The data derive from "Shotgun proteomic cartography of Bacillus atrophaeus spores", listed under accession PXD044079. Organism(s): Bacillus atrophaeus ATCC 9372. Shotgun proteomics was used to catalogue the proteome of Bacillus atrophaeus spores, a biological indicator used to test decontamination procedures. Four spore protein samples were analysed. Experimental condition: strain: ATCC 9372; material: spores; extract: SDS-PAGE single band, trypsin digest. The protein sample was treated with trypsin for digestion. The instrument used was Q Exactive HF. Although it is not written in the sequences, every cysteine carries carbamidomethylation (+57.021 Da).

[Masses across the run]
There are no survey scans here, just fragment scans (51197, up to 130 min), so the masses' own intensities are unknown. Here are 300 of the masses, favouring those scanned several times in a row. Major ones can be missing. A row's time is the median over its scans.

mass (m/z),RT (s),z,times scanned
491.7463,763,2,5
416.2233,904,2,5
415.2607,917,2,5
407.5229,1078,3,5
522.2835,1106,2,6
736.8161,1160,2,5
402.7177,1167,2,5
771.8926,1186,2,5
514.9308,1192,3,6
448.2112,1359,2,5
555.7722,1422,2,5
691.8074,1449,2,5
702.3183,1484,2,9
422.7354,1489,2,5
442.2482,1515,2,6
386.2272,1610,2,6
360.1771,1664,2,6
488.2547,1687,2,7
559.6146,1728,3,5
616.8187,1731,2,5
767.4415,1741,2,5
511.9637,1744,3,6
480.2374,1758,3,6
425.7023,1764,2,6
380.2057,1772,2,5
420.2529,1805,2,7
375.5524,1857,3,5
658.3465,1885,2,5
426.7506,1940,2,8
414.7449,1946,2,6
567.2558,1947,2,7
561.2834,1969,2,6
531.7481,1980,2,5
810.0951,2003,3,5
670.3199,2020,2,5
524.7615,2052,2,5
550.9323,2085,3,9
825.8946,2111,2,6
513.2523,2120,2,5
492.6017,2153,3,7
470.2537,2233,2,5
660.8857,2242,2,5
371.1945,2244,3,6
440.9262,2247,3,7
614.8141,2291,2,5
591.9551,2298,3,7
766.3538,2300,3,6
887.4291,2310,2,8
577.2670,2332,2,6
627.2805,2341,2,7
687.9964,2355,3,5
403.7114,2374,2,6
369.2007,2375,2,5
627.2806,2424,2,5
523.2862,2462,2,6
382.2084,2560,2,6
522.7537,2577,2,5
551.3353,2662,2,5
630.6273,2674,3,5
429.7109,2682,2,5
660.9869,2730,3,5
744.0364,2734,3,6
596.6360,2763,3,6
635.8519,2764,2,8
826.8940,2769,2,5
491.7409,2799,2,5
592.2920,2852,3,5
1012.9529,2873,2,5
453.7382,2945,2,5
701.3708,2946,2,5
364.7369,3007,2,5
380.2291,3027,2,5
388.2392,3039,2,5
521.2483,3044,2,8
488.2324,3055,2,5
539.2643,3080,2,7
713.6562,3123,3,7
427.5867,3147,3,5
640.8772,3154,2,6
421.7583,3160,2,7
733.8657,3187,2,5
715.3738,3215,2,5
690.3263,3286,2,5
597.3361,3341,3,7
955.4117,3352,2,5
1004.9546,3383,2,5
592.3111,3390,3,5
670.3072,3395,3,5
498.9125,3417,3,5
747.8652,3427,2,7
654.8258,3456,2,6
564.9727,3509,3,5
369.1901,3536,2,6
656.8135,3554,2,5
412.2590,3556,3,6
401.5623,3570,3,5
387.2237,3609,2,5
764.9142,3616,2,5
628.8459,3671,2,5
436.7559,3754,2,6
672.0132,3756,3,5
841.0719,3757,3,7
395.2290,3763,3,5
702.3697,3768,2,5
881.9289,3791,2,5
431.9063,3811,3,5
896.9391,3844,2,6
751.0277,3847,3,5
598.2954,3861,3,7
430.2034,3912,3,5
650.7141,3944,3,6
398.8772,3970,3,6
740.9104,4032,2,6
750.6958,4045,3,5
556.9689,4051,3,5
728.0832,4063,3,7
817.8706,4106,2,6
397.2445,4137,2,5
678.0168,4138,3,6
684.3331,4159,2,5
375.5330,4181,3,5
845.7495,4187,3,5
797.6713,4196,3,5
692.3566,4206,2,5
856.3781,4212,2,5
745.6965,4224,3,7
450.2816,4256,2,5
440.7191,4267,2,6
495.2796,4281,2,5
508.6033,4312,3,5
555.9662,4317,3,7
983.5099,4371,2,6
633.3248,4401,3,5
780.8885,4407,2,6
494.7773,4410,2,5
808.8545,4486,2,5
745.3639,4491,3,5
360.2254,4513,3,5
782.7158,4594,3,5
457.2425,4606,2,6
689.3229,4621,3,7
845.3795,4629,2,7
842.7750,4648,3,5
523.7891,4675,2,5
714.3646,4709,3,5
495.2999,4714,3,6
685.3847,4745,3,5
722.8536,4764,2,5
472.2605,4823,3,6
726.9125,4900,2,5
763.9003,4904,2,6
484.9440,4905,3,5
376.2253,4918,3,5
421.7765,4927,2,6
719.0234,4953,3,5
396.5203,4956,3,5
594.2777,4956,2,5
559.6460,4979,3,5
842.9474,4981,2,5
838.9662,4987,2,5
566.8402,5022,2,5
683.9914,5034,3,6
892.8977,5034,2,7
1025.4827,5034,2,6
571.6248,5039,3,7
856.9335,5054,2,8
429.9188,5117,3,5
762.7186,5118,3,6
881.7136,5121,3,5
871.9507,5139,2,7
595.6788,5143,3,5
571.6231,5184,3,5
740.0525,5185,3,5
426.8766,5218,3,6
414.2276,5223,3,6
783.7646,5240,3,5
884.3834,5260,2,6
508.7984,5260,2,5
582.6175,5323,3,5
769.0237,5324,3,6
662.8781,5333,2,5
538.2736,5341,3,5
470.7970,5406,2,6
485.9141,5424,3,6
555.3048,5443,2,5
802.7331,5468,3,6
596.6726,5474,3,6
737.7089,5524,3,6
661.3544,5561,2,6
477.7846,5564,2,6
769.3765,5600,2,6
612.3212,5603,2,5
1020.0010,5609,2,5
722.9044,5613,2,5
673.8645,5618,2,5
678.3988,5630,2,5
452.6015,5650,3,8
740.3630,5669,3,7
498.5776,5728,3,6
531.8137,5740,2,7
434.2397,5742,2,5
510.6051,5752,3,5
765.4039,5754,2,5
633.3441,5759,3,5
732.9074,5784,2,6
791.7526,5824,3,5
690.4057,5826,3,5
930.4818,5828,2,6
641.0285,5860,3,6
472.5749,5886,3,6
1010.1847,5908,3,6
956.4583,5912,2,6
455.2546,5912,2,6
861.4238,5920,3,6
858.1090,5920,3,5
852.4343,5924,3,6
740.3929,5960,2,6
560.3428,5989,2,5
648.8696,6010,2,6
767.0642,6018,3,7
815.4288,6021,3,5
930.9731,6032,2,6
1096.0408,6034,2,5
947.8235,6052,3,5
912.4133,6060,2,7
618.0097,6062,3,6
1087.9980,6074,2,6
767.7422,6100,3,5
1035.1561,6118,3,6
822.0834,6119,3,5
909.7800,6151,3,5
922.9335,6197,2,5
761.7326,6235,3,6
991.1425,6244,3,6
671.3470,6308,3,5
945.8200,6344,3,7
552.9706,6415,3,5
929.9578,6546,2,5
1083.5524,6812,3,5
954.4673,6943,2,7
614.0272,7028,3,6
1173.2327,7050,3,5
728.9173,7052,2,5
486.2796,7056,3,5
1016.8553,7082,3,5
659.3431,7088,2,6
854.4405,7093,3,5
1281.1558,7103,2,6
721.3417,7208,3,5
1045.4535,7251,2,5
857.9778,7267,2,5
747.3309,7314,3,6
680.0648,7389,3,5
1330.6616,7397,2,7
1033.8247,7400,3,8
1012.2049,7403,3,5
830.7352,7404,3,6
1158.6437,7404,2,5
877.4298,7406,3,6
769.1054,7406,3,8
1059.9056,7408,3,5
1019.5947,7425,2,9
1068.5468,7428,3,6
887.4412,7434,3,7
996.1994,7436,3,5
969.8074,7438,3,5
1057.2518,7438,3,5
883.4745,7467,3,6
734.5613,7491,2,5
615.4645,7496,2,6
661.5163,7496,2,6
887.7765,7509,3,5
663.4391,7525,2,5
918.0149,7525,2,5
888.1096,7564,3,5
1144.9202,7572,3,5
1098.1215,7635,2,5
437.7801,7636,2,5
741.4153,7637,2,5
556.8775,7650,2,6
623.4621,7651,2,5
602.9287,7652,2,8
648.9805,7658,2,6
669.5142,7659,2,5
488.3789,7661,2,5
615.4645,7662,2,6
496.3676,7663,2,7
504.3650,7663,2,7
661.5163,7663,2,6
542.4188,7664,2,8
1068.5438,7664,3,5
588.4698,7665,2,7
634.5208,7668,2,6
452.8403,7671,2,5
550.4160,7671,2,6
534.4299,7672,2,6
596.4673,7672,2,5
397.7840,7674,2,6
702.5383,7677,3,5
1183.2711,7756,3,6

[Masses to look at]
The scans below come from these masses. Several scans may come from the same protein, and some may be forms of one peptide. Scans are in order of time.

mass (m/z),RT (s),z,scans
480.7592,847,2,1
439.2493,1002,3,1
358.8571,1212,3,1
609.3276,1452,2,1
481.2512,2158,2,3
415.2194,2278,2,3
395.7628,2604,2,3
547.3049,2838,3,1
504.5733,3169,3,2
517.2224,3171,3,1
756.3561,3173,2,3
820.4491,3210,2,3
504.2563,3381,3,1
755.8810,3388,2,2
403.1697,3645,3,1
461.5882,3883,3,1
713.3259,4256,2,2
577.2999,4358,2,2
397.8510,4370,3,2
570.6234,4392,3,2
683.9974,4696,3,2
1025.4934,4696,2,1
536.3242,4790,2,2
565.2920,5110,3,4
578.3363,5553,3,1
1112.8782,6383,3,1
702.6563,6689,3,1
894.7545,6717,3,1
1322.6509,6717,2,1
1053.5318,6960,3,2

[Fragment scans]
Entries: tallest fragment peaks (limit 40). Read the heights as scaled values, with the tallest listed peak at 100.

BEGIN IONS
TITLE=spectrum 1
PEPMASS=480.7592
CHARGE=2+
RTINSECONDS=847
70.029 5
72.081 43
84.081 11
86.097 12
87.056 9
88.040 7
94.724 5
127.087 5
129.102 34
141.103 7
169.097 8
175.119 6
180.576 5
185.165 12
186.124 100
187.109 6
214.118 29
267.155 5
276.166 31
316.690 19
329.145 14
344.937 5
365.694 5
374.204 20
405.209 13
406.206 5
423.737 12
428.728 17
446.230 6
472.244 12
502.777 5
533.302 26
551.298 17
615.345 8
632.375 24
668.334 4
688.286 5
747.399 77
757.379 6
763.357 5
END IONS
What each peak is: 175.119 y1 | 276.166 y2 | 405.209 y3 | 533.302 y4 | 267.155 y4^2+ | 632.375 y5 | 316.690 y5^2+ | 747.399 y6 | 374.204 y6^2+ | 423.737 y7^2+ | 214.118 b2 | 329.145 b3 | 615.345 y5-17 | 365.694 y6-17^2+ | 87.056 a1 | 186.124 a2 | 472.244 p-17^2+ | 72.081 immonium V | 84.081 immonium K-17 | 88.040 immonium D
Best match: NVDVKETR
Conf.: high
From: Spore membrane component (BATR1942_09340, A0ABM5LYI6)

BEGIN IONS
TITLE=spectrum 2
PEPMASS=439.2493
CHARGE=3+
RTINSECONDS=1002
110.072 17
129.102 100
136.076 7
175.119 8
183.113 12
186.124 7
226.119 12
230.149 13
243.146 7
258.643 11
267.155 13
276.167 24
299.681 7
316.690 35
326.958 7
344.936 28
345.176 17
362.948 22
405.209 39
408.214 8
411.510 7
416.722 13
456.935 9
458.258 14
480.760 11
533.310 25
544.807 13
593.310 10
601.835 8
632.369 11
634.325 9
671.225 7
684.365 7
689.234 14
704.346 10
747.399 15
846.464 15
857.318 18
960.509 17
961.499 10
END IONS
Relative to scan 1, this peptide measures about 355.22 Da heavier. The peaks in common include scan 1's y1, y2, y3, y4, y4^2+, y5, y5^2+ and y6. Moved by the same mass: that scan's b3 to 684.365 (b6 here).
What each peak is: 175.119 y1 | 276.167 y2 | 405.209 y3 | 533.310 y4 | 267.155 y4^2+ | 632.369 y5 | 316.690 y5^2+ | 747.399 y6 | 846.464 y7 | 960.509 y8 | 480.760 y8^2+ | 544.807 y9^2+ | 684.365 b6 | 258.643 y4-17^2+ | 593.310 y10-17^2+ | 243.146 int(NK) | 458.258 int(VKET)
Best match: LNKNVDVKETR
Conf.: high
From: Spore membrane component (BATR1942_09340, A0ABM5LYI6)

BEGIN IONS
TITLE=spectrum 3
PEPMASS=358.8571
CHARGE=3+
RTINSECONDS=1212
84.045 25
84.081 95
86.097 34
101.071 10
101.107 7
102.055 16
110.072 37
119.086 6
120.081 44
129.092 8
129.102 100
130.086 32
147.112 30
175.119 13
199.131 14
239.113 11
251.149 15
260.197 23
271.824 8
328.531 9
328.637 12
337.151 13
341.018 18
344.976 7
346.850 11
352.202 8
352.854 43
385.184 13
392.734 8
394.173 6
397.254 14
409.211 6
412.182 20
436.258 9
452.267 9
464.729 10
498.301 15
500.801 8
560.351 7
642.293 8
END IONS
What each peak is: 147.112 y1 | 260.197 y2 | 397.254 y3 | 199.131 y3^2+ | 498.301 y4 | 464.729 b8^2+ | 129.102 y1-18 | 130.086 y1-17 | 412.182 b4-18 | 102.055 a1 | 352.854 p-18^3+ | 239.113 int(TH) | 251.149 int(HL) | 84.045 immonium E-18 | 84.081 immonium K-17 | 86.097 immonium L/I | 101.107 immonium K | 110.072 immonium H | 120.081 immonium F
Best match: EDKGFTHLK
Conf.: high
From: Spore membrane component (BATR1942_09340, A0ABM5LYI6)

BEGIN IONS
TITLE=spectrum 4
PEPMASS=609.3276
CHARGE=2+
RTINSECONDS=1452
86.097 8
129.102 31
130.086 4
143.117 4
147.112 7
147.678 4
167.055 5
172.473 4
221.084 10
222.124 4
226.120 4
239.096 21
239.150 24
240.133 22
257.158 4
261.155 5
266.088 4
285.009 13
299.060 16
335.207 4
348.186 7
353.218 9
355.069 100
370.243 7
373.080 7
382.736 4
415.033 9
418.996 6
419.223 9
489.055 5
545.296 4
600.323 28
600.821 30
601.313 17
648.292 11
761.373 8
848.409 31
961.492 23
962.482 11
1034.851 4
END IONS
What each peak is: 147.112 y1 | 261.155 y2 | 348.186 y3 | 419.223 y4 | 648.292 y6 | 761.373 y7 | 848.409 y8 | 961.492 y9 | 545.296 y10^2+ | 257.158 b2 | 370.243 b3 | 129.102 y1-18 | 130.086 y1-17 | 239.150 b2-18 | 240.133 b2-17 | 353.218 b3-17 | 600.323 p-18^2+ | 86.097 immonium L/I | 600.821 p-18^2+ iso1
Best match: QKISLNDASNK
Conf.: high
From: Spore membrane component (BATR1942_09340, A0ABM5LYI6)

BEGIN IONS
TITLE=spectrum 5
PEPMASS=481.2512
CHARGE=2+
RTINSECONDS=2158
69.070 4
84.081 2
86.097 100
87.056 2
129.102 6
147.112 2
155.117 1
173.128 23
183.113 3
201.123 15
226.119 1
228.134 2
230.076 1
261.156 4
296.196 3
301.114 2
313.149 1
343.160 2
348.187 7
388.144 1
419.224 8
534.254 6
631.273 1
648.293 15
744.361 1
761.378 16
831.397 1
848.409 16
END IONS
Against scan 4, this peptide measures about 256.15 Da lighter. Shared peaks include scan 4's y1, y2, y3, y4, y6, y7 and y8.
What each peak is: 147.112 y1 | 261.156 y2 | 348.187 y3 | 419.224 y4 | 534.254 y5 | 648.293 y6 | 761.378 y7 | 848.409 y8 | 201.123 b2 | 129.102 y1-18 | 631.273 y6-17 | 183.113 b2-18 | 296.196 b3-18 | 173.128 a2 | 228.134 int(LN) | 230.076 int(ND) | 301.114 int(NDA) | 343.160 int(LND) | 388.144 int(NDAS) | 84.081 immonium K-17 | 86.097 immonium L/I | 87.056 immonium N
Best match: ISLNDASNK
Conf.: high
From: Spore membrane component (BATR1942_09340, A0ABM5LYI6)

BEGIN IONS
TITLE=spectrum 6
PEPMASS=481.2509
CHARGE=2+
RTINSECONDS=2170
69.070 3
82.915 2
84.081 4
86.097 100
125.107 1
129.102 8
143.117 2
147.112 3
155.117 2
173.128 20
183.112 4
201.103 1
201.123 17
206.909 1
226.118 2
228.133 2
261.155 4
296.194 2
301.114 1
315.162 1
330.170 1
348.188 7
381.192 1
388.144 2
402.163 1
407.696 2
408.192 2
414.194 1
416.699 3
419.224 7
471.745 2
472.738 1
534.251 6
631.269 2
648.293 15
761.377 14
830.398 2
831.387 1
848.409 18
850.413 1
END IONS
The same precursor as scan 5 and at about the same time. The peaks in common include that scan's y1, y2, y3, y4, y5, y6, y7 and y8.
What each peak is: 147.112 y1 | 261.155 y2 | 348.188 y3 | 419.224 y4 | 534.251 y5 | 648.293 y6 | 761.377 y7 | 381.192 y7^2+ | 848.409 y8 | 201.123 b2 | 129.102 y1-18 | 631.269 y6-17 | 830.398 y8-18 | 831.387 y8-17 | 183.112 b2-18 | 296.194 b3-18 | 173.128 a2 | 472.738 p-17^2+ | 228.133 int(LN) | 301.114 int(NDA) | 388.144 int(NDAS) | 414.194 int(LNDA) | 84.081 immonium K-17 | 86.097 immonium L/I
Best match: ISLNDASNK
Conf.: high
From: Spore membrane component (BATR1942_09340, A0ABM5LYI6)

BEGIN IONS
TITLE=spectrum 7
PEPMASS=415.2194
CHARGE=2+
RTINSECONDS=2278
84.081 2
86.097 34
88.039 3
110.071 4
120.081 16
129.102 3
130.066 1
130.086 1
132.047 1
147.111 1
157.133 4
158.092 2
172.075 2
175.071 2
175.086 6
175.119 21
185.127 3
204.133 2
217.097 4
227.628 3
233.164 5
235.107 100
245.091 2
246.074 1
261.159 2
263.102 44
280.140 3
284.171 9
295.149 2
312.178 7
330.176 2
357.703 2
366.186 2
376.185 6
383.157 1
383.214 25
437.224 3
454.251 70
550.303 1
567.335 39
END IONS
What each peak is: 175.119 y1 | 312.178 y2 | 383.214 y3 | 454.251 y4 | 227.628 y4^2+ | 567.335 y5 | 284.171 y5^2+ | 357.703 y6^2+ | 263.102 b2 | 376.185 b3 | 158.092 y1-17 | 295.149 y2-17 | 366.186 y3-17 | 437.224 y4-17 | 550.303 y5-17 | 245.091 b2-18 | 88.039 a1 | 235.107 a2 | 157.133 int(LA-28) | 185.127 int(LA) | 233.164 int(FL-28) | 261.159 int(FL) | 280.140 int(AAH) | 86.097 immonium L/I | 110.071 immonium H | 120.081 immonium F
Best match: DFLAAHR
Conf.: high
From: Spore membrane component (BATR1942_09340, A0ABM5LYI6)

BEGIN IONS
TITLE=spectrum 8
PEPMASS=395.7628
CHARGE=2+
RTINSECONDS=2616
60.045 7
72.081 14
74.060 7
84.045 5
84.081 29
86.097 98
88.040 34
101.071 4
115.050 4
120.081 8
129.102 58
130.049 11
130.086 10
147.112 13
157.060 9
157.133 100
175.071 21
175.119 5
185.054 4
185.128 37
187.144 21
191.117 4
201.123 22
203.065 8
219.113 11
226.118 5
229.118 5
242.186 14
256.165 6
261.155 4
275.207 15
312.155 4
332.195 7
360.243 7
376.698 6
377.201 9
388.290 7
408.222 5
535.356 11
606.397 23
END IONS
What each peak is: 147.112 y1 | 275.207 y2 | 388.290 y3 | 535.356 y4 | 606.397 y5 | 360.243 y6^2+ | 185.128 b2 | 256.165 b3 | 129.102 y1-18 | 130.086 y1-17 | 157.133 a2 | 191.117 int(AF-28) | 219.113 int(AF) | 242.186 int(LK) | 332.195 int(LAF) | 84.081 immonium K-17 | 86.097 immonium L/I | 120.081 immonium F
Best match: ALAFLKK
Conf.: high
From: Spore membrane component (BATR1942_09340, A0ABM5LYI6)

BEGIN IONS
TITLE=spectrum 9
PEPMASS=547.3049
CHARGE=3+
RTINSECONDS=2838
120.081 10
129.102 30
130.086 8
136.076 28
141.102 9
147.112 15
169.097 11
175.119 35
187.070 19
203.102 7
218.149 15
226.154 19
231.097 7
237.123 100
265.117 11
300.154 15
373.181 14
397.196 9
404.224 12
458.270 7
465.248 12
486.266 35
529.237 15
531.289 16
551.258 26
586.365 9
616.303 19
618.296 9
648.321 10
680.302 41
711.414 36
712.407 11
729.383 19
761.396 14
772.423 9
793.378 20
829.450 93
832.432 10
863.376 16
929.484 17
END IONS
What each peak is: 147.112 y1 | 218.149 y2 | 648.321 y6 | 761.396 y7 | 832.432 y8 | 929.484 y9 | 465.248 y9^2+ | 373.181 b3 | 486.266 b4 | 711.414 b6 | 129.102 y1-18 | 130.086 y1-17 | 458.270 a4
Best match: TRDIPKPALSVDEAK
Conf.: high
From: Spore membrane component (BATR1942_09340, A0ABM5LYI6)
Looks chimeric with: EGLLEM(+15.99)QTR, charge 2, m/z 546.77; its peaks: 175.119 y1 | 187.070 b2 | 300.154 b3 | 404.224 y3 | 551.258 y4 | 680.302 y5 | 793.378 y6

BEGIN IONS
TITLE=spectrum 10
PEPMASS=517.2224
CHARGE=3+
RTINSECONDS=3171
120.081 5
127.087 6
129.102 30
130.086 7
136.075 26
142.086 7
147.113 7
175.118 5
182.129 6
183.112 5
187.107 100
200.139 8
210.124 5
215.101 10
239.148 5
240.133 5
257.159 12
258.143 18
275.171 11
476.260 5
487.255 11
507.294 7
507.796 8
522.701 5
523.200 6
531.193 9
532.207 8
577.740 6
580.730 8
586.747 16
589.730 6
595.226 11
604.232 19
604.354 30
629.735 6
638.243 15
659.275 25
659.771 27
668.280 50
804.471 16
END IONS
What each peak is: 147.113 y1 | 275.171 y2 | 487.255 y4 | 586.747 y10^2+ | 668.280 y11^2+ | 215.101 b2 | 532.207 b9^2+ | 580.730 b10^2+ | 638.243 b11^2+ | 129.102 y1-18 | 130.086 y1-17 | 257.159 y2-18 | 258.143 y2-17 | 577.740 y10-18^2+ | 659.275 y11-18^2+ | 659.771 y11-17^2+ | 523.200 b9-18^2+ | 629.735 b11-17^2+ | 187.107 a2 | 136.075 immonium Y
Best match: DVYSVSMKDPDQK plus a calcium ion in place of two protons (+37.947 Da), site not determined
Conf.: fairly high
From: Spore membrane component (BATR1942_09340, A0ABM5LYI6)

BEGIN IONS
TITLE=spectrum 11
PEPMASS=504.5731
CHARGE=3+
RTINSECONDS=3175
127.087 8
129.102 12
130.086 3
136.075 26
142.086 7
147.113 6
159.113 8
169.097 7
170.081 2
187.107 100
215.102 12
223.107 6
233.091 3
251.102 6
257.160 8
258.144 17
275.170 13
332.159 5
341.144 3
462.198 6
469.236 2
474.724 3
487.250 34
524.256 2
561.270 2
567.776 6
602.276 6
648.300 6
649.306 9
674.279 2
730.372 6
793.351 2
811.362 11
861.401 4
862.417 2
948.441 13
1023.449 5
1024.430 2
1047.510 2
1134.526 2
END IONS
Against scan 10, this peptide measures about 37.95 Da lighter. The peaks in common include scan 10's b2, y1, y2 and y4. Shifted by that mass, divided by the ion's charge: scan 10's y10^2+ to 567.776, y11^2+ to 649.306.
What each peak is: 147.113 y1 | 275.170 y2 | 487.250 y4 | 602.276 y5 | 730.372 y6 | 861.401 y7 | 948.441 y8 | 474.724 y8^2+ | 1047.510 y9 | 524.256 y9^2+ | 567.776 y10^2+ | 649.306 y11^2+ | 215.102 b2 | 129.102 y1-18 | 130.086 y1-17 | 257.160 y2-18 | 258.144 y2-17 | 469.236 y4-18 | 187.107 a2 | 223.107 int(YS-28) | 233.091 int(YS-18) | 251.102 int(YS) | 341.144 int(PDQ) | 462.198 int(SMKD) | 136.075 immonium Y
Best match: DVYSVSMKDPDQK
Conf.: high
From: Spore membrane component (BATR1942_09340, A0ABM5LYI6)

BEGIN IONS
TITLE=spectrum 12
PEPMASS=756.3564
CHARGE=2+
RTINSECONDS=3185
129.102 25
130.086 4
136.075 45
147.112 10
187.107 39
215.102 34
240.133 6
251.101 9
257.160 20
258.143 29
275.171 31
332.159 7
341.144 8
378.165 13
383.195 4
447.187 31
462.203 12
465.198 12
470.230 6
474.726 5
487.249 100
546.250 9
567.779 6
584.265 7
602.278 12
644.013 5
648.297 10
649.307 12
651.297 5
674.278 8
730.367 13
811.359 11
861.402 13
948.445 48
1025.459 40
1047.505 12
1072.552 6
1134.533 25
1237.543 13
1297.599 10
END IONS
The same neutral mass as scan 11, at another charge and at about the same time. Recurring here: that scan's y5, y6, y7, y8, y8^2+, y9, y10^2+ and y11^2+.
What each peak is: 147.112 y1 | 275.171 y2 | 487.249 y4 | 602.278 y5 | 730.367 y6 | 861.402 y7 | 948.445 y8 | 474.726 y8^2+ | 1047.505 y9 | 1134.533 y10 | 567.779 y10^2+ | 1297.599 y11 | 649.307 y11^2+ | 215.102 b2 | 378.165 b3 | 465.198 b4 | 651.297 b6 | 1025.459 b9 | 1237.543 b11 | 129.102 y1-18 | 130.086 y1-17 | 257.160 y2-18 | 258.143 y2-17 | 584.265 y5-18 | 447.187 b4-18 | 546.250 b5-18 | 187.107 a2 | 251.101 int(YS) | 341.144 int(PDQ) | 462.203 int(SMKD) | 136.075 immonium Y
Best match: DVYSVSMKDPDQK
Conf.: high
From: Spore membrane component (BATR1942_09340, A0ABM5LYI6)

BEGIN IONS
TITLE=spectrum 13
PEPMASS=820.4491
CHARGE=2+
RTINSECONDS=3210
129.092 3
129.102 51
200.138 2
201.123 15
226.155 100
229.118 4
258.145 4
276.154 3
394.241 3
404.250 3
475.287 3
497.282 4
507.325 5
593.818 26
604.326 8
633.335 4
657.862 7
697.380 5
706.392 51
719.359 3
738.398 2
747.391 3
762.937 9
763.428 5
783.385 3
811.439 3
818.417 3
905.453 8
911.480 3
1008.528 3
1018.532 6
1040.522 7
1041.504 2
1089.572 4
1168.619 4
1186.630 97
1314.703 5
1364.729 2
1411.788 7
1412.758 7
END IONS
What each peak is: 276.154 y2 | 404.250 y3 | 475.287 y4 | 604.326 y5 | 719.359 y6 | 818.417 y7 | 905.453 y8 | 1018.532 y9 | 1089.572 y10 | 1186.630 y11 | 593.818 y11^2+ | 1314.703 y12 | 657.862 y12^2+ | 1411.788 y13 | 706.392 y13^2+ | 762.937 y14^2+ | 229.118 b2 | 1364.729 b13 | 747.391 b14^2+ | 129.102 y1-18 | 258.145 y2-18 | 1168.619 y11-18 | 697.380 y13-18^2+ | 738.398 b14-18^2+ | 201.123 a2 | 811.439 p-18^2+ | 200.138 int(AK) | 226.155 int(PK) | 394.241 int(PKPA) | 507.325 int(PKPAL)
Best match: DIPKPALSVDEAKEK
Conf.: high
From: Spore membrane component (BATR1942_09340, A0ABM5LYI6)

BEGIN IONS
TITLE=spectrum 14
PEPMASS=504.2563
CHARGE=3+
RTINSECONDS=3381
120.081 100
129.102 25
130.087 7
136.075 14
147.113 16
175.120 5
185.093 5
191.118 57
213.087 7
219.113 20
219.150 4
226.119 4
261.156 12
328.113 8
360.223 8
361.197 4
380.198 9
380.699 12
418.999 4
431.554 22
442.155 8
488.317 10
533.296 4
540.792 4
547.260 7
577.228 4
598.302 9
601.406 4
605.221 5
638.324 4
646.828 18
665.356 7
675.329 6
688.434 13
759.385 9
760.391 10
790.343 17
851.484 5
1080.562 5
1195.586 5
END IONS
What each peak is: 147.113 y1 | 261.156 y2 | 360.223 y3 | 488.317 y4 | 601.406 y5 | 688.434 y6 | 1080.562 y9 | 540.792 y9^2+ | 1195.586 y10 | 598.302 y10^2+ | 646.828 y11^2+ | 431.554 y11^3+ | 219.113 b2 | 129.102 y1-18 | 130.087 y1-17 | 638.324 y11-17^2+ | 191.118 a2 | 185.093 int(PD-28) | 213.087 int(PD) | 328.113 int(PDD) | 442.155 int(PDDN) | 605.221 int(PDDNY) | 120.081 immonium F | 136.075 immonium Y
Best match: FAPDDNYSIKVNK
Conf.: high
From: Spore membrane component (BATR1942_09340, A0ABM5LYI6)

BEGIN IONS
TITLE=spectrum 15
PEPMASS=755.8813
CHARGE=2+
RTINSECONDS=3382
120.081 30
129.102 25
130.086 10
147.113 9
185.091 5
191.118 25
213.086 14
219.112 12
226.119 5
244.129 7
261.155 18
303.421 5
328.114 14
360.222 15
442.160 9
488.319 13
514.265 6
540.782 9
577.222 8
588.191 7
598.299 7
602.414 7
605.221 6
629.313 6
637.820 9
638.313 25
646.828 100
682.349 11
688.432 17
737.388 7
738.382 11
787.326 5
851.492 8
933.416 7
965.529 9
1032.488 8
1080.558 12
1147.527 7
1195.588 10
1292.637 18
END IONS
Same neutral mass as scan 14, in a different charge state and at about the same time. Recurring here: that scan's y3, y4, y6, y9, y9^2+, y10, y10^2+ and y11^2+.
What each peak is: 147.113 y1 | 261.155 y2 | 360.222 y3 | 488.319 y4 | 688.432 y6 | 851.492 y7 | 965.529 y8 | 1080.558 y9 | 540.782 y9^2+ | 1195.588 y10 | 598.299 y10^2+ | 1292.637 y11 | 646.828 y11^2+ | 682.349 y12^2+ | 219.112 b2 | 129.102 y1-18 | 130.086 y1-17 | 244.129 y2-17 | 637.820 y11-18^2+ | 638.313 y11-17^2+ | 191.118 a2 | 185.091 int(PD-28) | 213.086 int(PD) | 328.114 int(PDD) | 605.221 int(PDDNY) | 120.081 immonium F
Best match: FAPDDNYSIKVNK
Conf.: high
From: Spore membrane component (BATR1942_09340, A0ABM5LYI6)

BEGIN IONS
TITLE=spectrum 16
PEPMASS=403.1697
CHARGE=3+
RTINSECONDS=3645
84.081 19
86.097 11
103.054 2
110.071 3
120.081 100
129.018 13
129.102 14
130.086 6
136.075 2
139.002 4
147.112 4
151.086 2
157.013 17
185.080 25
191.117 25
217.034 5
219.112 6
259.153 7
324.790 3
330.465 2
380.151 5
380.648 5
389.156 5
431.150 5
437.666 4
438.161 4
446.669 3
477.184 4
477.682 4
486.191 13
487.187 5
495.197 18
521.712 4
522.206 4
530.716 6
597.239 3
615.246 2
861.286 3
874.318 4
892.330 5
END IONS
Relative to scan 14, this peptide measures about 303.26 Da lighter. Recurring here: that scan's b2 and y1. Shifted by that mass, divided by the ion's charge: scan 14's y9^2+ to 389.156 (y6^2+ here), y10 to 892.330 (y7 here), y10^2+ to 446.669 (y7^2+ here), y11^2+ to 495.197 (y8^2+ here), y11^3+ to 330.465 (y8^3+ here).
What each peak is: 147.112 y1 | 389.156 y6^2+ | 892.330 y7 | 446.669 y7^2+ | 495.197 y8^2+ | 330.465 y8^3+ | 530.716 y9^2+ | 219.112 b2 | 129.102 y1-18 | 130.086 y1-17 | 380.151 y6-18^2+ | 380.648 y6-17^2+ | 874.318 y7-18 | 437.666 y7-18^2+ | 438.161 y7-17^2+ | 486.191 y8-18^2+ | 521.712 y9-18^2+ | 522.206 y9-17^2+ | 191.117 a2 | 84.081 immonium K-17 | 86.097 immonium L/I | 120.081 immonium F | 136.075 immonium Y
Best match: FAPDDNYSIK + a calcium ion in place of two protons (+37.947 Da) (site open)
Conf.: fairly high
From: Spore membrane component (BATR1942_09340, A0ABM5LYI6)

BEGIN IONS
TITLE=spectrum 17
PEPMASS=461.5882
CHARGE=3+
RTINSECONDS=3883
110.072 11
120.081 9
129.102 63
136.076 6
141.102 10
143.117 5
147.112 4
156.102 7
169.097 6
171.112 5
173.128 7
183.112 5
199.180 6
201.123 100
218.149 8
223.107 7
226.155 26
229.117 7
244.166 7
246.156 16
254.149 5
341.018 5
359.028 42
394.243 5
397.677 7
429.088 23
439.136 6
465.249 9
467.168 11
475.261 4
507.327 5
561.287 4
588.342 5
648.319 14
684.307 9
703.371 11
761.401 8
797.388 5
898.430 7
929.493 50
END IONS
Compared with scan 13, this peptide measures about 257.14 Da lighter. Shared peaks include that scan's b2. Shifted by that mass: scan 13's y3 to 147.112 (y1 here), y4 to 218.149 (y2 here), y7 to 561.287 (y5 here), y8 to 648.319 (y6 here), y9 to 761.401 (y7 here).
What each peak is: 147.112 y1 | 218.149 y2 | 561.287 y5 | 648.319 y6 | 761.401 y7 | 929.493 y9 | 465.249 y9^2+ | 229.117 b2 | 129.102 y1-18 | 201.123 a2 | 394.243 int(PKPA) | 507.327 int(PKPAL)
Best match: DIPKPALSVDEAK
Conf.: high
From: Spore membrane component (BATR1942_09340, A0ABM5LYI6)

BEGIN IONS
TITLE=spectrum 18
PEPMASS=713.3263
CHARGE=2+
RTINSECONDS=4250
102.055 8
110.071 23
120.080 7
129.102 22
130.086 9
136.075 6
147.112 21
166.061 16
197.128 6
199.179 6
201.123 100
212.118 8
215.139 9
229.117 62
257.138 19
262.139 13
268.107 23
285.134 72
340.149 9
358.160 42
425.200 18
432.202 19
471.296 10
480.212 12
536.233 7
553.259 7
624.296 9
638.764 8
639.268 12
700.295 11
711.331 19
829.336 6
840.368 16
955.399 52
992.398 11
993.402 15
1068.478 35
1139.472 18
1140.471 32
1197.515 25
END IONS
What each peak is: 147.112 y1 | 262.139 y2 | 425.200 y3 | 553.259 y4 | 624.296 y5 | 711.331 y6 | 840.368 y7 | 955.399 y8 | 1068.478 y9 | 1197.515 y10 | 229.117 b2 | 358.160 b3 | 129.102 y1-18 | 130.086 y1-17 | 536.233 y4-17 | 340.149 b3-18 | 201.123 a2 | 102.055 immonium E | 136.075 immonium Y
Best match: DLEIDESAQYDK
Conf.: high
From: Spore membrane component (BATR1942_09340, A0ABM5LYI6)

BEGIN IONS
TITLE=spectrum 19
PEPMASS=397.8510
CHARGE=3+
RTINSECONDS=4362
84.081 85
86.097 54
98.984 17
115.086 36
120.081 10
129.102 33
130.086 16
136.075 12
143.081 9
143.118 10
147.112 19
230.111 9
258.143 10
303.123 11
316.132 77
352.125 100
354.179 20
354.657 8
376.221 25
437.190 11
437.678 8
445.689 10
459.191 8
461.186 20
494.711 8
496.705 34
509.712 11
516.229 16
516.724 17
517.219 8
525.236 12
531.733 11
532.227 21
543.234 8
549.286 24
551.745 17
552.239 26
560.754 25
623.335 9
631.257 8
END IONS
What each peak is: 147.112 y1 | 376.221 y3 | 525.236 y8^2+ | 560.754 y9^2+ | 143.081 b2 | 129.102 y1-18 | 130.086 y1-17 | 258.143 y2-17 | 516.229 y8-18^2+ | 516.724 y8-17^2+ | 551.745 y9-18^2+ | 552.239 y9-17^2+ | 115.086 a2 | 84.081 immonium K-17 | 86.097 immonium L/I | 136.075 immonium Y
Best match: AAIYMDITQK with a calcium ion in place of two protons (+37.947 Da) (unlocalised)
Conf.: low
From: Spore membrane component (BATR1942_09340, A0ABM5LYI6), if the peptide is right

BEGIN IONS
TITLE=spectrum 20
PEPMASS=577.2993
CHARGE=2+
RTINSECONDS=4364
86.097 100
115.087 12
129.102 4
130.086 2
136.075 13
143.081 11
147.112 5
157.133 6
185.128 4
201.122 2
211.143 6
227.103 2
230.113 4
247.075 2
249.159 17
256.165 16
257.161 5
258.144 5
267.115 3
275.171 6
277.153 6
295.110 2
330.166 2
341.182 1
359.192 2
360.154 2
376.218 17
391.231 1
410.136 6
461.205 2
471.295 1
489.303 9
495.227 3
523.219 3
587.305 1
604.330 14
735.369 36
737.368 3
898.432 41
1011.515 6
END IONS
What each peak is: 147.112 y1 | 275.171 y2 | 376.218 y3 | 489.303 y4 | 604.330 y5 | 735.369 y6 | 898.432 y7 | 1011.515 y8 | 143.081 b2 | 256.165 b3 | 129.102 y1-18 | 130.086 y1-17 | 257.161 y2-18 | 258.144 y2-17 | 359.192 y3-17 | 471.295 y4-18 | 587.305 y5-17 | 115.087 a2 | 157.133 int(AI-28) | 185.128 int(AI) | 230.113 int(TQ) | 247.075 int(MD) | 249.159 int(IY-28) | 267.115 int(YM-28) | 277.153 int(IY) | 295.110 int(YM) | 330.166 int(DIT) | 410.136 int(YMD) | 461.205 int(MDIT) | 523.219 int(IYMD) | 86.097 immonium L/I | 136.075 immonium Y
Best match: AAIYMDITQK
Conf.: high
From: Spore membrane component (BATR1942_09340, A0ABM5LYI6)

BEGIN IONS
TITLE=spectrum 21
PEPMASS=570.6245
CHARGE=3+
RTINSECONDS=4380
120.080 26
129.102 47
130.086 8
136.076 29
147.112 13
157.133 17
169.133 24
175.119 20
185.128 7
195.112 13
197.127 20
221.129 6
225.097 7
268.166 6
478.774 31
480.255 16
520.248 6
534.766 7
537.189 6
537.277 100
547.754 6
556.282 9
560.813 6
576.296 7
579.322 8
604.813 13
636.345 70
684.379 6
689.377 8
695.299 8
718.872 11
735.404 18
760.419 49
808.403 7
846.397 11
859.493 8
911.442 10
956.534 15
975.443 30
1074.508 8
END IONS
What each peak is: 175.119 y1 | 480.255 y4 | 537.277 y5 | 636.345 y6 | 735.404 y7 | 846.397 b8 | 975.443 b9 | 1074.508 b10 | 520.248 y5-17 | 911.442 b9-64 | 157.133 int(AL-28) | 185.128 int(AL) | 120.080 immonium F
Best match: M(+15.99)KVALDDGEVVGFSAR
Conf.: fairly high
From: Spore membrane component (BATR1942_09340, A0ABM5LYI6)

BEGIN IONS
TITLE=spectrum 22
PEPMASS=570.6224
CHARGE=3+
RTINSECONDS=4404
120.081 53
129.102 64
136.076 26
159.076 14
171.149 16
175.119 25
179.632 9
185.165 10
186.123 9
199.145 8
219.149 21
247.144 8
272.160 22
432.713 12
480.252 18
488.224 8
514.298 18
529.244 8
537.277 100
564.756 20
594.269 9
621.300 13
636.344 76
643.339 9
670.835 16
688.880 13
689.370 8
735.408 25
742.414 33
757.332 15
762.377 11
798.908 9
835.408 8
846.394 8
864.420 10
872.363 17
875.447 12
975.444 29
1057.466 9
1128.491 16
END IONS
The same precursor as scan 21 and at about the same time. The peaks in common include that scan's b8, b9, y1, y4, y5, y6 and y7.
What each peak is: 175.119 y1 | 480.252 y4 | 537.277 y5 | 636.344 y6 | 735.408 y7 | 846.394 b8 | 975.444 b9 | 488.224 b9^2+ | 1057.466 b10-17 | 529.244 b10-17^2+ | 159.076 int(SA) | 171.149 int(VV-28) | 199.145 int(VV) | 120.081 immonium F
Best match: M(+15.99)KVALDDGEVVGFSAR
Conf.: fairly high
From: Spore membrane component (BATR1942_09340, A0ABM5LYI6)

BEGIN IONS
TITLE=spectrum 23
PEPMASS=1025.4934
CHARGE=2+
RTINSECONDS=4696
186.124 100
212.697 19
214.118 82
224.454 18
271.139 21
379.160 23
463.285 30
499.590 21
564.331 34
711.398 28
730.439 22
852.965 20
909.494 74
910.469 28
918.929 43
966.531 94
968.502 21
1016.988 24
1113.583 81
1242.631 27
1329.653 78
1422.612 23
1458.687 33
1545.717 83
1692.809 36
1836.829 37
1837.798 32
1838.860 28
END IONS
What each peak is: 463.285 y4 | 564.331 y5 | 711.398 y6 | 909.494 y8 | 966.531 y9 | 1113.583 y10 | 1242.631 y11 | 1329.653 y12 | 1458.687 y13 | 1545.717 y14 | 1692.809 y15 | 1836.829 y17 | 918.929 y17^2+ | 214.118 b2 | 271.139 b3 | 186.124 a2 | 1016.988 p-17^2+ | 379.160 int(GSFS)
Best match: NVGSFSESEFGPTFTSTKK
Conf.: high
From: Spore membrane component (BATR1942_09340, A0ABM5LYI6)

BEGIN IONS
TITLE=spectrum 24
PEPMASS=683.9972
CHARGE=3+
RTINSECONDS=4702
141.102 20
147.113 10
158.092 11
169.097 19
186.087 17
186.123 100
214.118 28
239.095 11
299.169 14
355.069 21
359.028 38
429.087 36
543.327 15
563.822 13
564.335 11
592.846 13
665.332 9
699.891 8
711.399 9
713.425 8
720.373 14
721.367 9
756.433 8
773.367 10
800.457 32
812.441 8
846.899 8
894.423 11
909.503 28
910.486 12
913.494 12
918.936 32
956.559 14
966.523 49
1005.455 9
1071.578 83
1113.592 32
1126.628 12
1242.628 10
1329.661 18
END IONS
The same neutral mass as scan 23, in a different charge state and at about the same time. The peaks in common include that scan's y5, y6, y8, y9, y10, y11, y12 and y17^2+.
What each peak is: 147.113 y1 | 564.335 y5 | 711.399 y6 | 812.441 y7 | 909.503 y8 | 966.523 y9 | 1113.592 y10 | 1242.628 y11 | 1329.661 y12 | 665.332 y12^2+ | 773.367 y14^2+ | 846.899 y15^2+ | 918.936 y17^2+ | 214.118 b2 | 186.123 a2
Best match: NVGSFSESEFGPTFTSTKK
Conf.: high
From: Spore membrane component (BATR1942_09340, A0ABM5LYI6)

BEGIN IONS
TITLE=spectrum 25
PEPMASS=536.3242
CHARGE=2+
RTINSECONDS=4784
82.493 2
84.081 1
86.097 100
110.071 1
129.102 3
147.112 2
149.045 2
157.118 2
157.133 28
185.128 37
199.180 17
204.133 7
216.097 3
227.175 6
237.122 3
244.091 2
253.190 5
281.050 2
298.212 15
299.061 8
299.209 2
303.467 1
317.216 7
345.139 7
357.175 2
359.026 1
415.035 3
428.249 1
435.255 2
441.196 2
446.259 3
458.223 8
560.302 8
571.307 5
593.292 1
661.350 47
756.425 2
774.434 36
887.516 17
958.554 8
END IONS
What each peak is: 147.112 y1 | 204.133 y2 | 317.216 y3 | 446.259 y4 | 560.302 y5 | 661.350 y6 | 774.434 y7 | 887.516 y8 | 958.554 y9 | 185.128 b2 | 298.212 b3 | 129.102 y1-18 | 299.209 y3-18 | 428.249 y4-18 | 756.425 y7-18 | 435.255 y8-18^2+ | 157.133 a2 | 199.180 int(II-28) | 216.097 int(TN) | 227.175 int(II) | 244.091 int(NE) | 345.139 int(TNE) | 357.175 int(NEL) | 458.223 int(ITNE) | 84.081 immonium K-17 | 86.097 immonium L/I
Best match: LAIITNELGK
Conf.: high
From: Spore membrane component (BATR1942_09340, A0ABM5LYI6)

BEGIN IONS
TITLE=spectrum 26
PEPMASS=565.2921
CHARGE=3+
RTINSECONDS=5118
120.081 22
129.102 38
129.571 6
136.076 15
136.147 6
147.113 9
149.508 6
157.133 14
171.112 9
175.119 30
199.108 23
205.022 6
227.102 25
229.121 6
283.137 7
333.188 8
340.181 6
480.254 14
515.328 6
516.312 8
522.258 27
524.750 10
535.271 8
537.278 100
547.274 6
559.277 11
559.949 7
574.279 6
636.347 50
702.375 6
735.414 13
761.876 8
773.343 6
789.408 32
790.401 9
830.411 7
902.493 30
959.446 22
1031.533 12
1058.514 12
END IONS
Compared with scan 22, the neutral mass is about 15.99 Da lighter. Recurring here: that scan's y1, y4, y5, y6 and y7. Moved by the same mass: scan 22's b8 to 830.411, b9 to 959.446.
What each peak is: 175.119 y1 | 333.188 y3 | 480.254 y4 | 537.278 y5 | 636.347 y6 | 735.414 y7 | 830.411 b8 | 959.446 b9 | 1058.514 b10 | 171.112 int(VA) | 120.081 immonium F
Best match: MKVALDDGEVVGFSAR
Conf.: fairly high
From: Spore membrane component (BATR1942_09340, A0ABM5LYI6)

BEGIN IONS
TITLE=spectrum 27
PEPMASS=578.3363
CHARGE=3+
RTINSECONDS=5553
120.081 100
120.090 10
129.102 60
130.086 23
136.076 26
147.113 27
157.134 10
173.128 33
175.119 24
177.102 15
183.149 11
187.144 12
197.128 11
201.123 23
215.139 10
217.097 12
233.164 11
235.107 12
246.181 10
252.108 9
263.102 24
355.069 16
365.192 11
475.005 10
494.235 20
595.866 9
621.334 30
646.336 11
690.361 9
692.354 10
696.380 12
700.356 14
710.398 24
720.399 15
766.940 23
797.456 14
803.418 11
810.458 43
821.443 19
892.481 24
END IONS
Relative to scan 6, this peptide measures about 771.50 Da heavier. The peaks in common include scan 6's b2 and y1. Shifted by that mass, divided by the ion's charge: that scan's y7^2+ to 766.940 (y14^2+ here).
What each peak is: 147.113 y1 | 595.866 y11^2+ | 710.398 y13^2+ | 766.940 y14^2+ | 810.458 y15^2+ | 201.123 b2 | 129.102 y1-18 | 130.086 y1-17 | 173.128 a2 | 120.081 immonium F
Best match: ISLNDASNKALAFLKK
Conf.: fairly high
From: Spore membrane component (BATR1942_09340, A0ABM5LYI6)

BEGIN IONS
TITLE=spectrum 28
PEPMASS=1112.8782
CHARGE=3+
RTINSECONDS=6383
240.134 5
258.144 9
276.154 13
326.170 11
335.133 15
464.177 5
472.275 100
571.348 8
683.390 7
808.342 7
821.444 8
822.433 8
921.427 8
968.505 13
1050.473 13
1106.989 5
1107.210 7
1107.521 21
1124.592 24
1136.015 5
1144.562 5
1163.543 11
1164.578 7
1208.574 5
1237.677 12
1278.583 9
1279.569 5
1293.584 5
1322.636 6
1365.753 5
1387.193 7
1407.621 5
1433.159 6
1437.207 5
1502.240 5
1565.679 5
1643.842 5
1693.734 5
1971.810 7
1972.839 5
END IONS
What each peak is: 276.154 y2 | 472.275 y4 | 571.348 y5 | 821.444 y7 | 968.505 y8 | 1124.592 y10 | 1237.677 y11 | 1365.753 y12 | 683.390 y12^2+ | 1643.842 y14 | 822.433 y14^2+ | 1208.574 y21^2+ | 1322.636 y23^2+ | 1437.207 y25^2+ | 335.133 b3 | 464.177 b4 | 808.342 b7 | 921.427 b8 | 1050.473 b9 | 1163.543 b10 | 1278.583 b11 | 1407.621 b12 | 1565.679 b14 | 1693.734 b15 | 1971.810 b17 | 1106.989 b19^2+ | 1433.159 b25^2+ | 258.144 y2-18 | 1293.584 b23-17^2+ | 1107.210 p-17^3+ | 326.170 int(PVE)
Best match: NGYETKDLEIDESAQYDKIGVFSYVPVEK
Conf.: high
From: Spore membrane component (BATR1942_09340, A0ABM5LYI6)

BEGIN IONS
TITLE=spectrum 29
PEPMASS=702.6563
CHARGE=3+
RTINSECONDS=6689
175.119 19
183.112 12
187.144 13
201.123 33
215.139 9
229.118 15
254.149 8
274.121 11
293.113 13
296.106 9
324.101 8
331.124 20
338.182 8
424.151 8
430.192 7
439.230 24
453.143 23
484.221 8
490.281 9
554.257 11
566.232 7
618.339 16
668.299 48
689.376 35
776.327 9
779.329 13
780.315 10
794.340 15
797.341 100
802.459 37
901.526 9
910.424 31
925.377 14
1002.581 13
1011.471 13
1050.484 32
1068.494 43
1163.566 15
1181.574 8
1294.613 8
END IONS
What each peak is: 175.119 y1 | 338.182 y2 | 439.230 y3 | 554.257 y4 | 668.299 y5 | 797.341 y6 | 910.424 y7 | 1011.471 y8 | 1068.494 y9 | 1181.574 y10 | 229.118 b2 | 794.340 b6 | 925.377 b7 | 779.329 y6-18 | 780.315 y6-17 | 1050.484 y9-18 | 1163.566 y10-18 | 1294.613 y11-18 | 484.221 b4-18 | 776.327 b6-18 | 201.123 a2 | 187.144 int(TI-28) | 215.139 int(TI) | 274.121 int(LC) | 293.113 int(YE) | 296.106 int(CY-28) | 324.101 int(CY) | 331.124 int(NDT) | 424.151 int(YEM) | 453.143 int(CYE)
Best match: EVLCYEMLGTIENDTYR
Conf.: high
From: Spore membrane component (BATR1942_09340, A0ABM5LYI6)

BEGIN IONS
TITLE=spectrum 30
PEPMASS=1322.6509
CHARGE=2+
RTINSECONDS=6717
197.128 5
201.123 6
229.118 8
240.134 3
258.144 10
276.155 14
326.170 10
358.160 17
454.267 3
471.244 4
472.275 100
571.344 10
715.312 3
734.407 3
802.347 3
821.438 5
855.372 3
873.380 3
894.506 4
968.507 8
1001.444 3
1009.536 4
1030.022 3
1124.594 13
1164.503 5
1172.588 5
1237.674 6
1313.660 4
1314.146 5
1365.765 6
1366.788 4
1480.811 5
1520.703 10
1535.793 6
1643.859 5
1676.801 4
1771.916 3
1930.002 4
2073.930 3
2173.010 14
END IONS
Relative to scan 28, the neutral mass is about 692.33 Da lighter. Shared peaks include scan 28's y4, y5, y7, y8, y10, y11, y12 and y14. Moved by the same mass: that scan's b12 to 715.312 (b6 here).
What each peak is: 276.155 y2 | 472.275 y4 | 571.344 y5 | 734.407 y6 | 821.438 y7 | 968.507 y8 | 1124.594 y10 | 1237.674 y11 | 1365.765 y12 | 1480.811 y13 | 1643.859 y14 | 1771.916 y15 | 1930.002 y17 | 1030.022 y18^2+ | 229.118 b2 | 358.160 b3 | 471.244 b4 | 715.312 b6 | 802.347 b7 | 873.380 b8 | 1001.444 b9 | 1164.503 b10 | 1520.703 b13 | 1676.801 b15 | 2173.010 b19 | 258.144 y2-18 | 454.267 y4-18 | 855.372 b8-18 | 201.123 a2 | 1313.660 p-18^2+ | 1314.146 p-17^2+ | 197.128 int(VP) | 326.170 int(PVE)
Best match: DLEIDESAQYDKIGVFSYVPVEK
Conf.: high
From: Spore membrane component (BATR1942_09340, A0ABM5LYI6)

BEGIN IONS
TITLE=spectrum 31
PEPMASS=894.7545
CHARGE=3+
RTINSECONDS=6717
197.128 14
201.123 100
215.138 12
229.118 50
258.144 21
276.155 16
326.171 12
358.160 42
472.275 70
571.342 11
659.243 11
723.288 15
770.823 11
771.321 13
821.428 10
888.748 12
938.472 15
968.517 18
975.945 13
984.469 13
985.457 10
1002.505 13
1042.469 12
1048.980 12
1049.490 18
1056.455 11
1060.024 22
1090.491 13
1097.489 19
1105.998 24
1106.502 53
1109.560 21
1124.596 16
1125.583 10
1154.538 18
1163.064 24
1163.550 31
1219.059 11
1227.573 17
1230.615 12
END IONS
Against scan 30, this peptide measures about 37.95 Da heavier. The peaks in common include that scan's b2, b3, y2, y4, y5, y7, y8 and y10. Moved by the same mass, divided by the ion's charge: that scan's y18^2+ to 1048.980.
What each peak is: 276.155 y2 | 472.275 y4 | 571.342 y5 | 821.428 y7 | 968.517 y8 | 1124.596 y10 | 984.469 y17^2+ | 1048.980 y18^2+ | 1106.502 y19^2+ | 1163.064 y20^2+ | 1227.573 y21^2+ | 229.118 b2 | 358.160 b3 | 723.288 b12^2+ | 1056.455 b18^2+ | 1105.998 b19^2+ | 258.144 y2-18 | 975.945 y17-17^2+ | 1219.059 y21-17^2+ | 770.823 b13-18^2+ | 771.321 b13-17^2+ | 1097.489 b19-17^2+ | 201.123 a2 | 888.748 p-18^3+ | 197.128 int(VP) | 326.171 int(PVE) | 1049.490 y18^2+ iso1
Best match: DLEIDESAQYDKIGVFSYVPVEK and a calcium ion in place of two protons (+37.947 Da), position not fixed by the fragments
Conf.: fairly high
From: Spore membrane component (BATR1942_09340, A0ABM5LYI6)

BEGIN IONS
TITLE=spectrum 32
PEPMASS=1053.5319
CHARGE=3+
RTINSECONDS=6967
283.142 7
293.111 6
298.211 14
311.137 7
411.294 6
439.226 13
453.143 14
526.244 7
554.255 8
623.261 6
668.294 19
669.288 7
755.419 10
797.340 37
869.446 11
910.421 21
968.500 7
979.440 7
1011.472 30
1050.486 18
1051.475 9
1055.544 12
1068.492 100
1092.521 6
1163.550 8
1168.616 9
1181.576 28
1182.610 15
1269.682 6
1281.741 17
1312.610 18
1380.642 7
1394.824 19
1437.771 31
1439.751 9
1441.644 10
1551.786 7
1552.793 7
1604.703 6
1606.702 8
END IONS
Relative to scan 29, this peptide measures about 1052.63 Da heavier. Shared peaks include scan 29's y3, y4, y5, y6, y7, y8, y9 and y10. Shifted by that mass: that scan's b2 to 1281.741 (b12 here).
What each peak is: 439.226 y3 | 554.255 y4 | 668.294 y5 | 797.340 y6 | 910.421 y7 | 1011.472 y8 | 1068.492 y9 | 1181.576 y10 | 1312.610 y11 | 1441.644 y12 | 1604.703 y13 | 298.211 b3 | 411.294 b4 | 755.419 b7 | 1281.741 b12 | 1394.824 b13 | 1050.486 y9-18 | 1051.475 y9-17 | 526.244 y9-17^2+ | 1163.550 y10-18 | 293.111 int(YE) | 453.143 int(CYE)
Best match: LAIITNELGKEVLCYEMLGTIENDTYR
Conf.: high
From: Spore membrane component (BATR1942_09340, A0ABM5LYI6)

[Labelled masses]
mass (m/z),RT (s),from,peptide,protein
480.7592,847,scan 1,NVDVKETR,Spore membrane component (A0ABM5LYI6)
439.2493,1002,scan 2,LNKNVDVKETR,Spore membrane component (A0ABM5LYI6)
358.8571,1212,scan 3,EDKGFTHLK,Spore membrane component (A0ABM5LYI6)
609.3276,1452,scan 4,QKISLNDASNK,Spore membrane component (A0ABM5LYI6)
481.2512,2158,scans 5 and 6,ISLNDASNK,Spore membrane component (A0ABM5LYI6)
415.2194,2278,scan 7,DFLAAHR,Spore membrane component (A0ABM5LYI6)
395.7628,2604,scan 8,ALAFLKK,Spore membrane component (A0ABM5LYI6)
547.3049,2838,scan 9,TRDIPKPALSVDEAK,Spore membrane component (A0ABM5LYI6)
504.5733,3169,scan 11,DVYSVSMKDPDQK,Spore membrane component (A0ABM5LYI6)
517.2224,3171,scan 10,DVYSVSMKDPDQK + a calcium ion in place of two protons (+37.947 Da) (site open),Spore membrane component (A0ABM5LYI6)
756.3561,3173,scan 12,DVYSVSMKDPDQK,Spore membrane component (A0ABM5LYI6)
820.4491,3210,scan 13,DIPKPALSVDEAKEK,Spore membrane component (A0ABM5LYI6)
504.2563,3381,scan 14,FAPDDNYSIKVNK,Spore membrane component (A0ABM5LYI6)
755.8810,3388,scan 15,FAPDDNYSIKVNK,Spore membrane component (A0ABM5LYI6)
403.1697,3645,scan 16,"FAPDDNYSIK, carrying a calcium ion in place of two protons (+37.947 Da) at an undetermined site",Spore membrane component (A0ABM5LYI6)
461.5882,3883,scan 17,DIPKPALSVDEAK,Spore membrane component (A0ABM5LYI6)
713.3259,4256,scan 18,DLEIDESAQYDK,Spore membrane component (A0ABM5LYI6)
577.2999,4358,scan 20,AAIYMDITQK,Spore membrane component (A0ABM5LYI6)
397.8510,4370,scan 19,AAIYMDITQK + a calcium ion in place of two protons (+37.947 Da) (site open) (only a guess),"Spore membrane component (A0ABM5LYI6), if the peptide is right"
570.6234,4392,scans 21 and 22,M(+15.99)KVALDDGEVVGFSAR,Spore membrane component (A0ABM5LYI6)
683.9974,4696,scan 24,NVGSFSESEFGPTFTSTKK,Spore membrane component (A0ABM5LYI6)
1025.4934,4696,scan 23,NVGSFSESEFGPTFTSTKK,Spore membrane component (A0ABM5LYI6)
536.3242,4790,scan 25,LAIITNELGK,Spore membrane component (A0ABM5LYI6)
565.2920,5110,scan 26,MKVALDDGEVVGFSAR,Spore membrane component (A0ABM5LYI6)
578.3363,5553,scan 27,ISLNDASNKALAFLKK,Spore membrane component (A0ABM5LYI6)
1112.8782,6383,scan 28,NGYETKDLEIDESAQYDKIGVFSYVPVEK,Spore membrane component (A0ABM5LYI6)
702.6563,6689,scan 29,EVLCYEMLGTIENDTYR,Spore membrane component (A0ABM5LYI6)
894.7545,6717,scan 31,"DLEIDESAQYDKIGVFSYVPVEK, carrying a calcium ion in place of two protons (+37.947 Da) at an undetermined site",Spore membrane component (A0ABM5LYI6)
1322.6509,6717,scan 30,DLEIDESAQYDKIGVFSYVPVEK,Spore membrane component (A0ABM5LYI6)
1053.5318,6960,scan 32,LAIITNELGKEVLCYEMLGTIENDTYR,Spore membrane component (A0ABM5LYI6)

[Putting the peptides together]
- Scans 1, 2, 3, 4, 5, 6, 7, 8, 9, 10, 11, 12, 13, 14, 15, 16, 17, 18, 20, 21, 22, 23, 24, 25, 26, 27, 28, 29, 30, 31 and 32: 23 peptides of Spore membrane component (BATR1942_09340, A0ABM5LYI6). These scans cover residues 188-215, 231-243, 251-273, 289-335 and 346-423 of its 449 residues. Scan 19 may belong here too.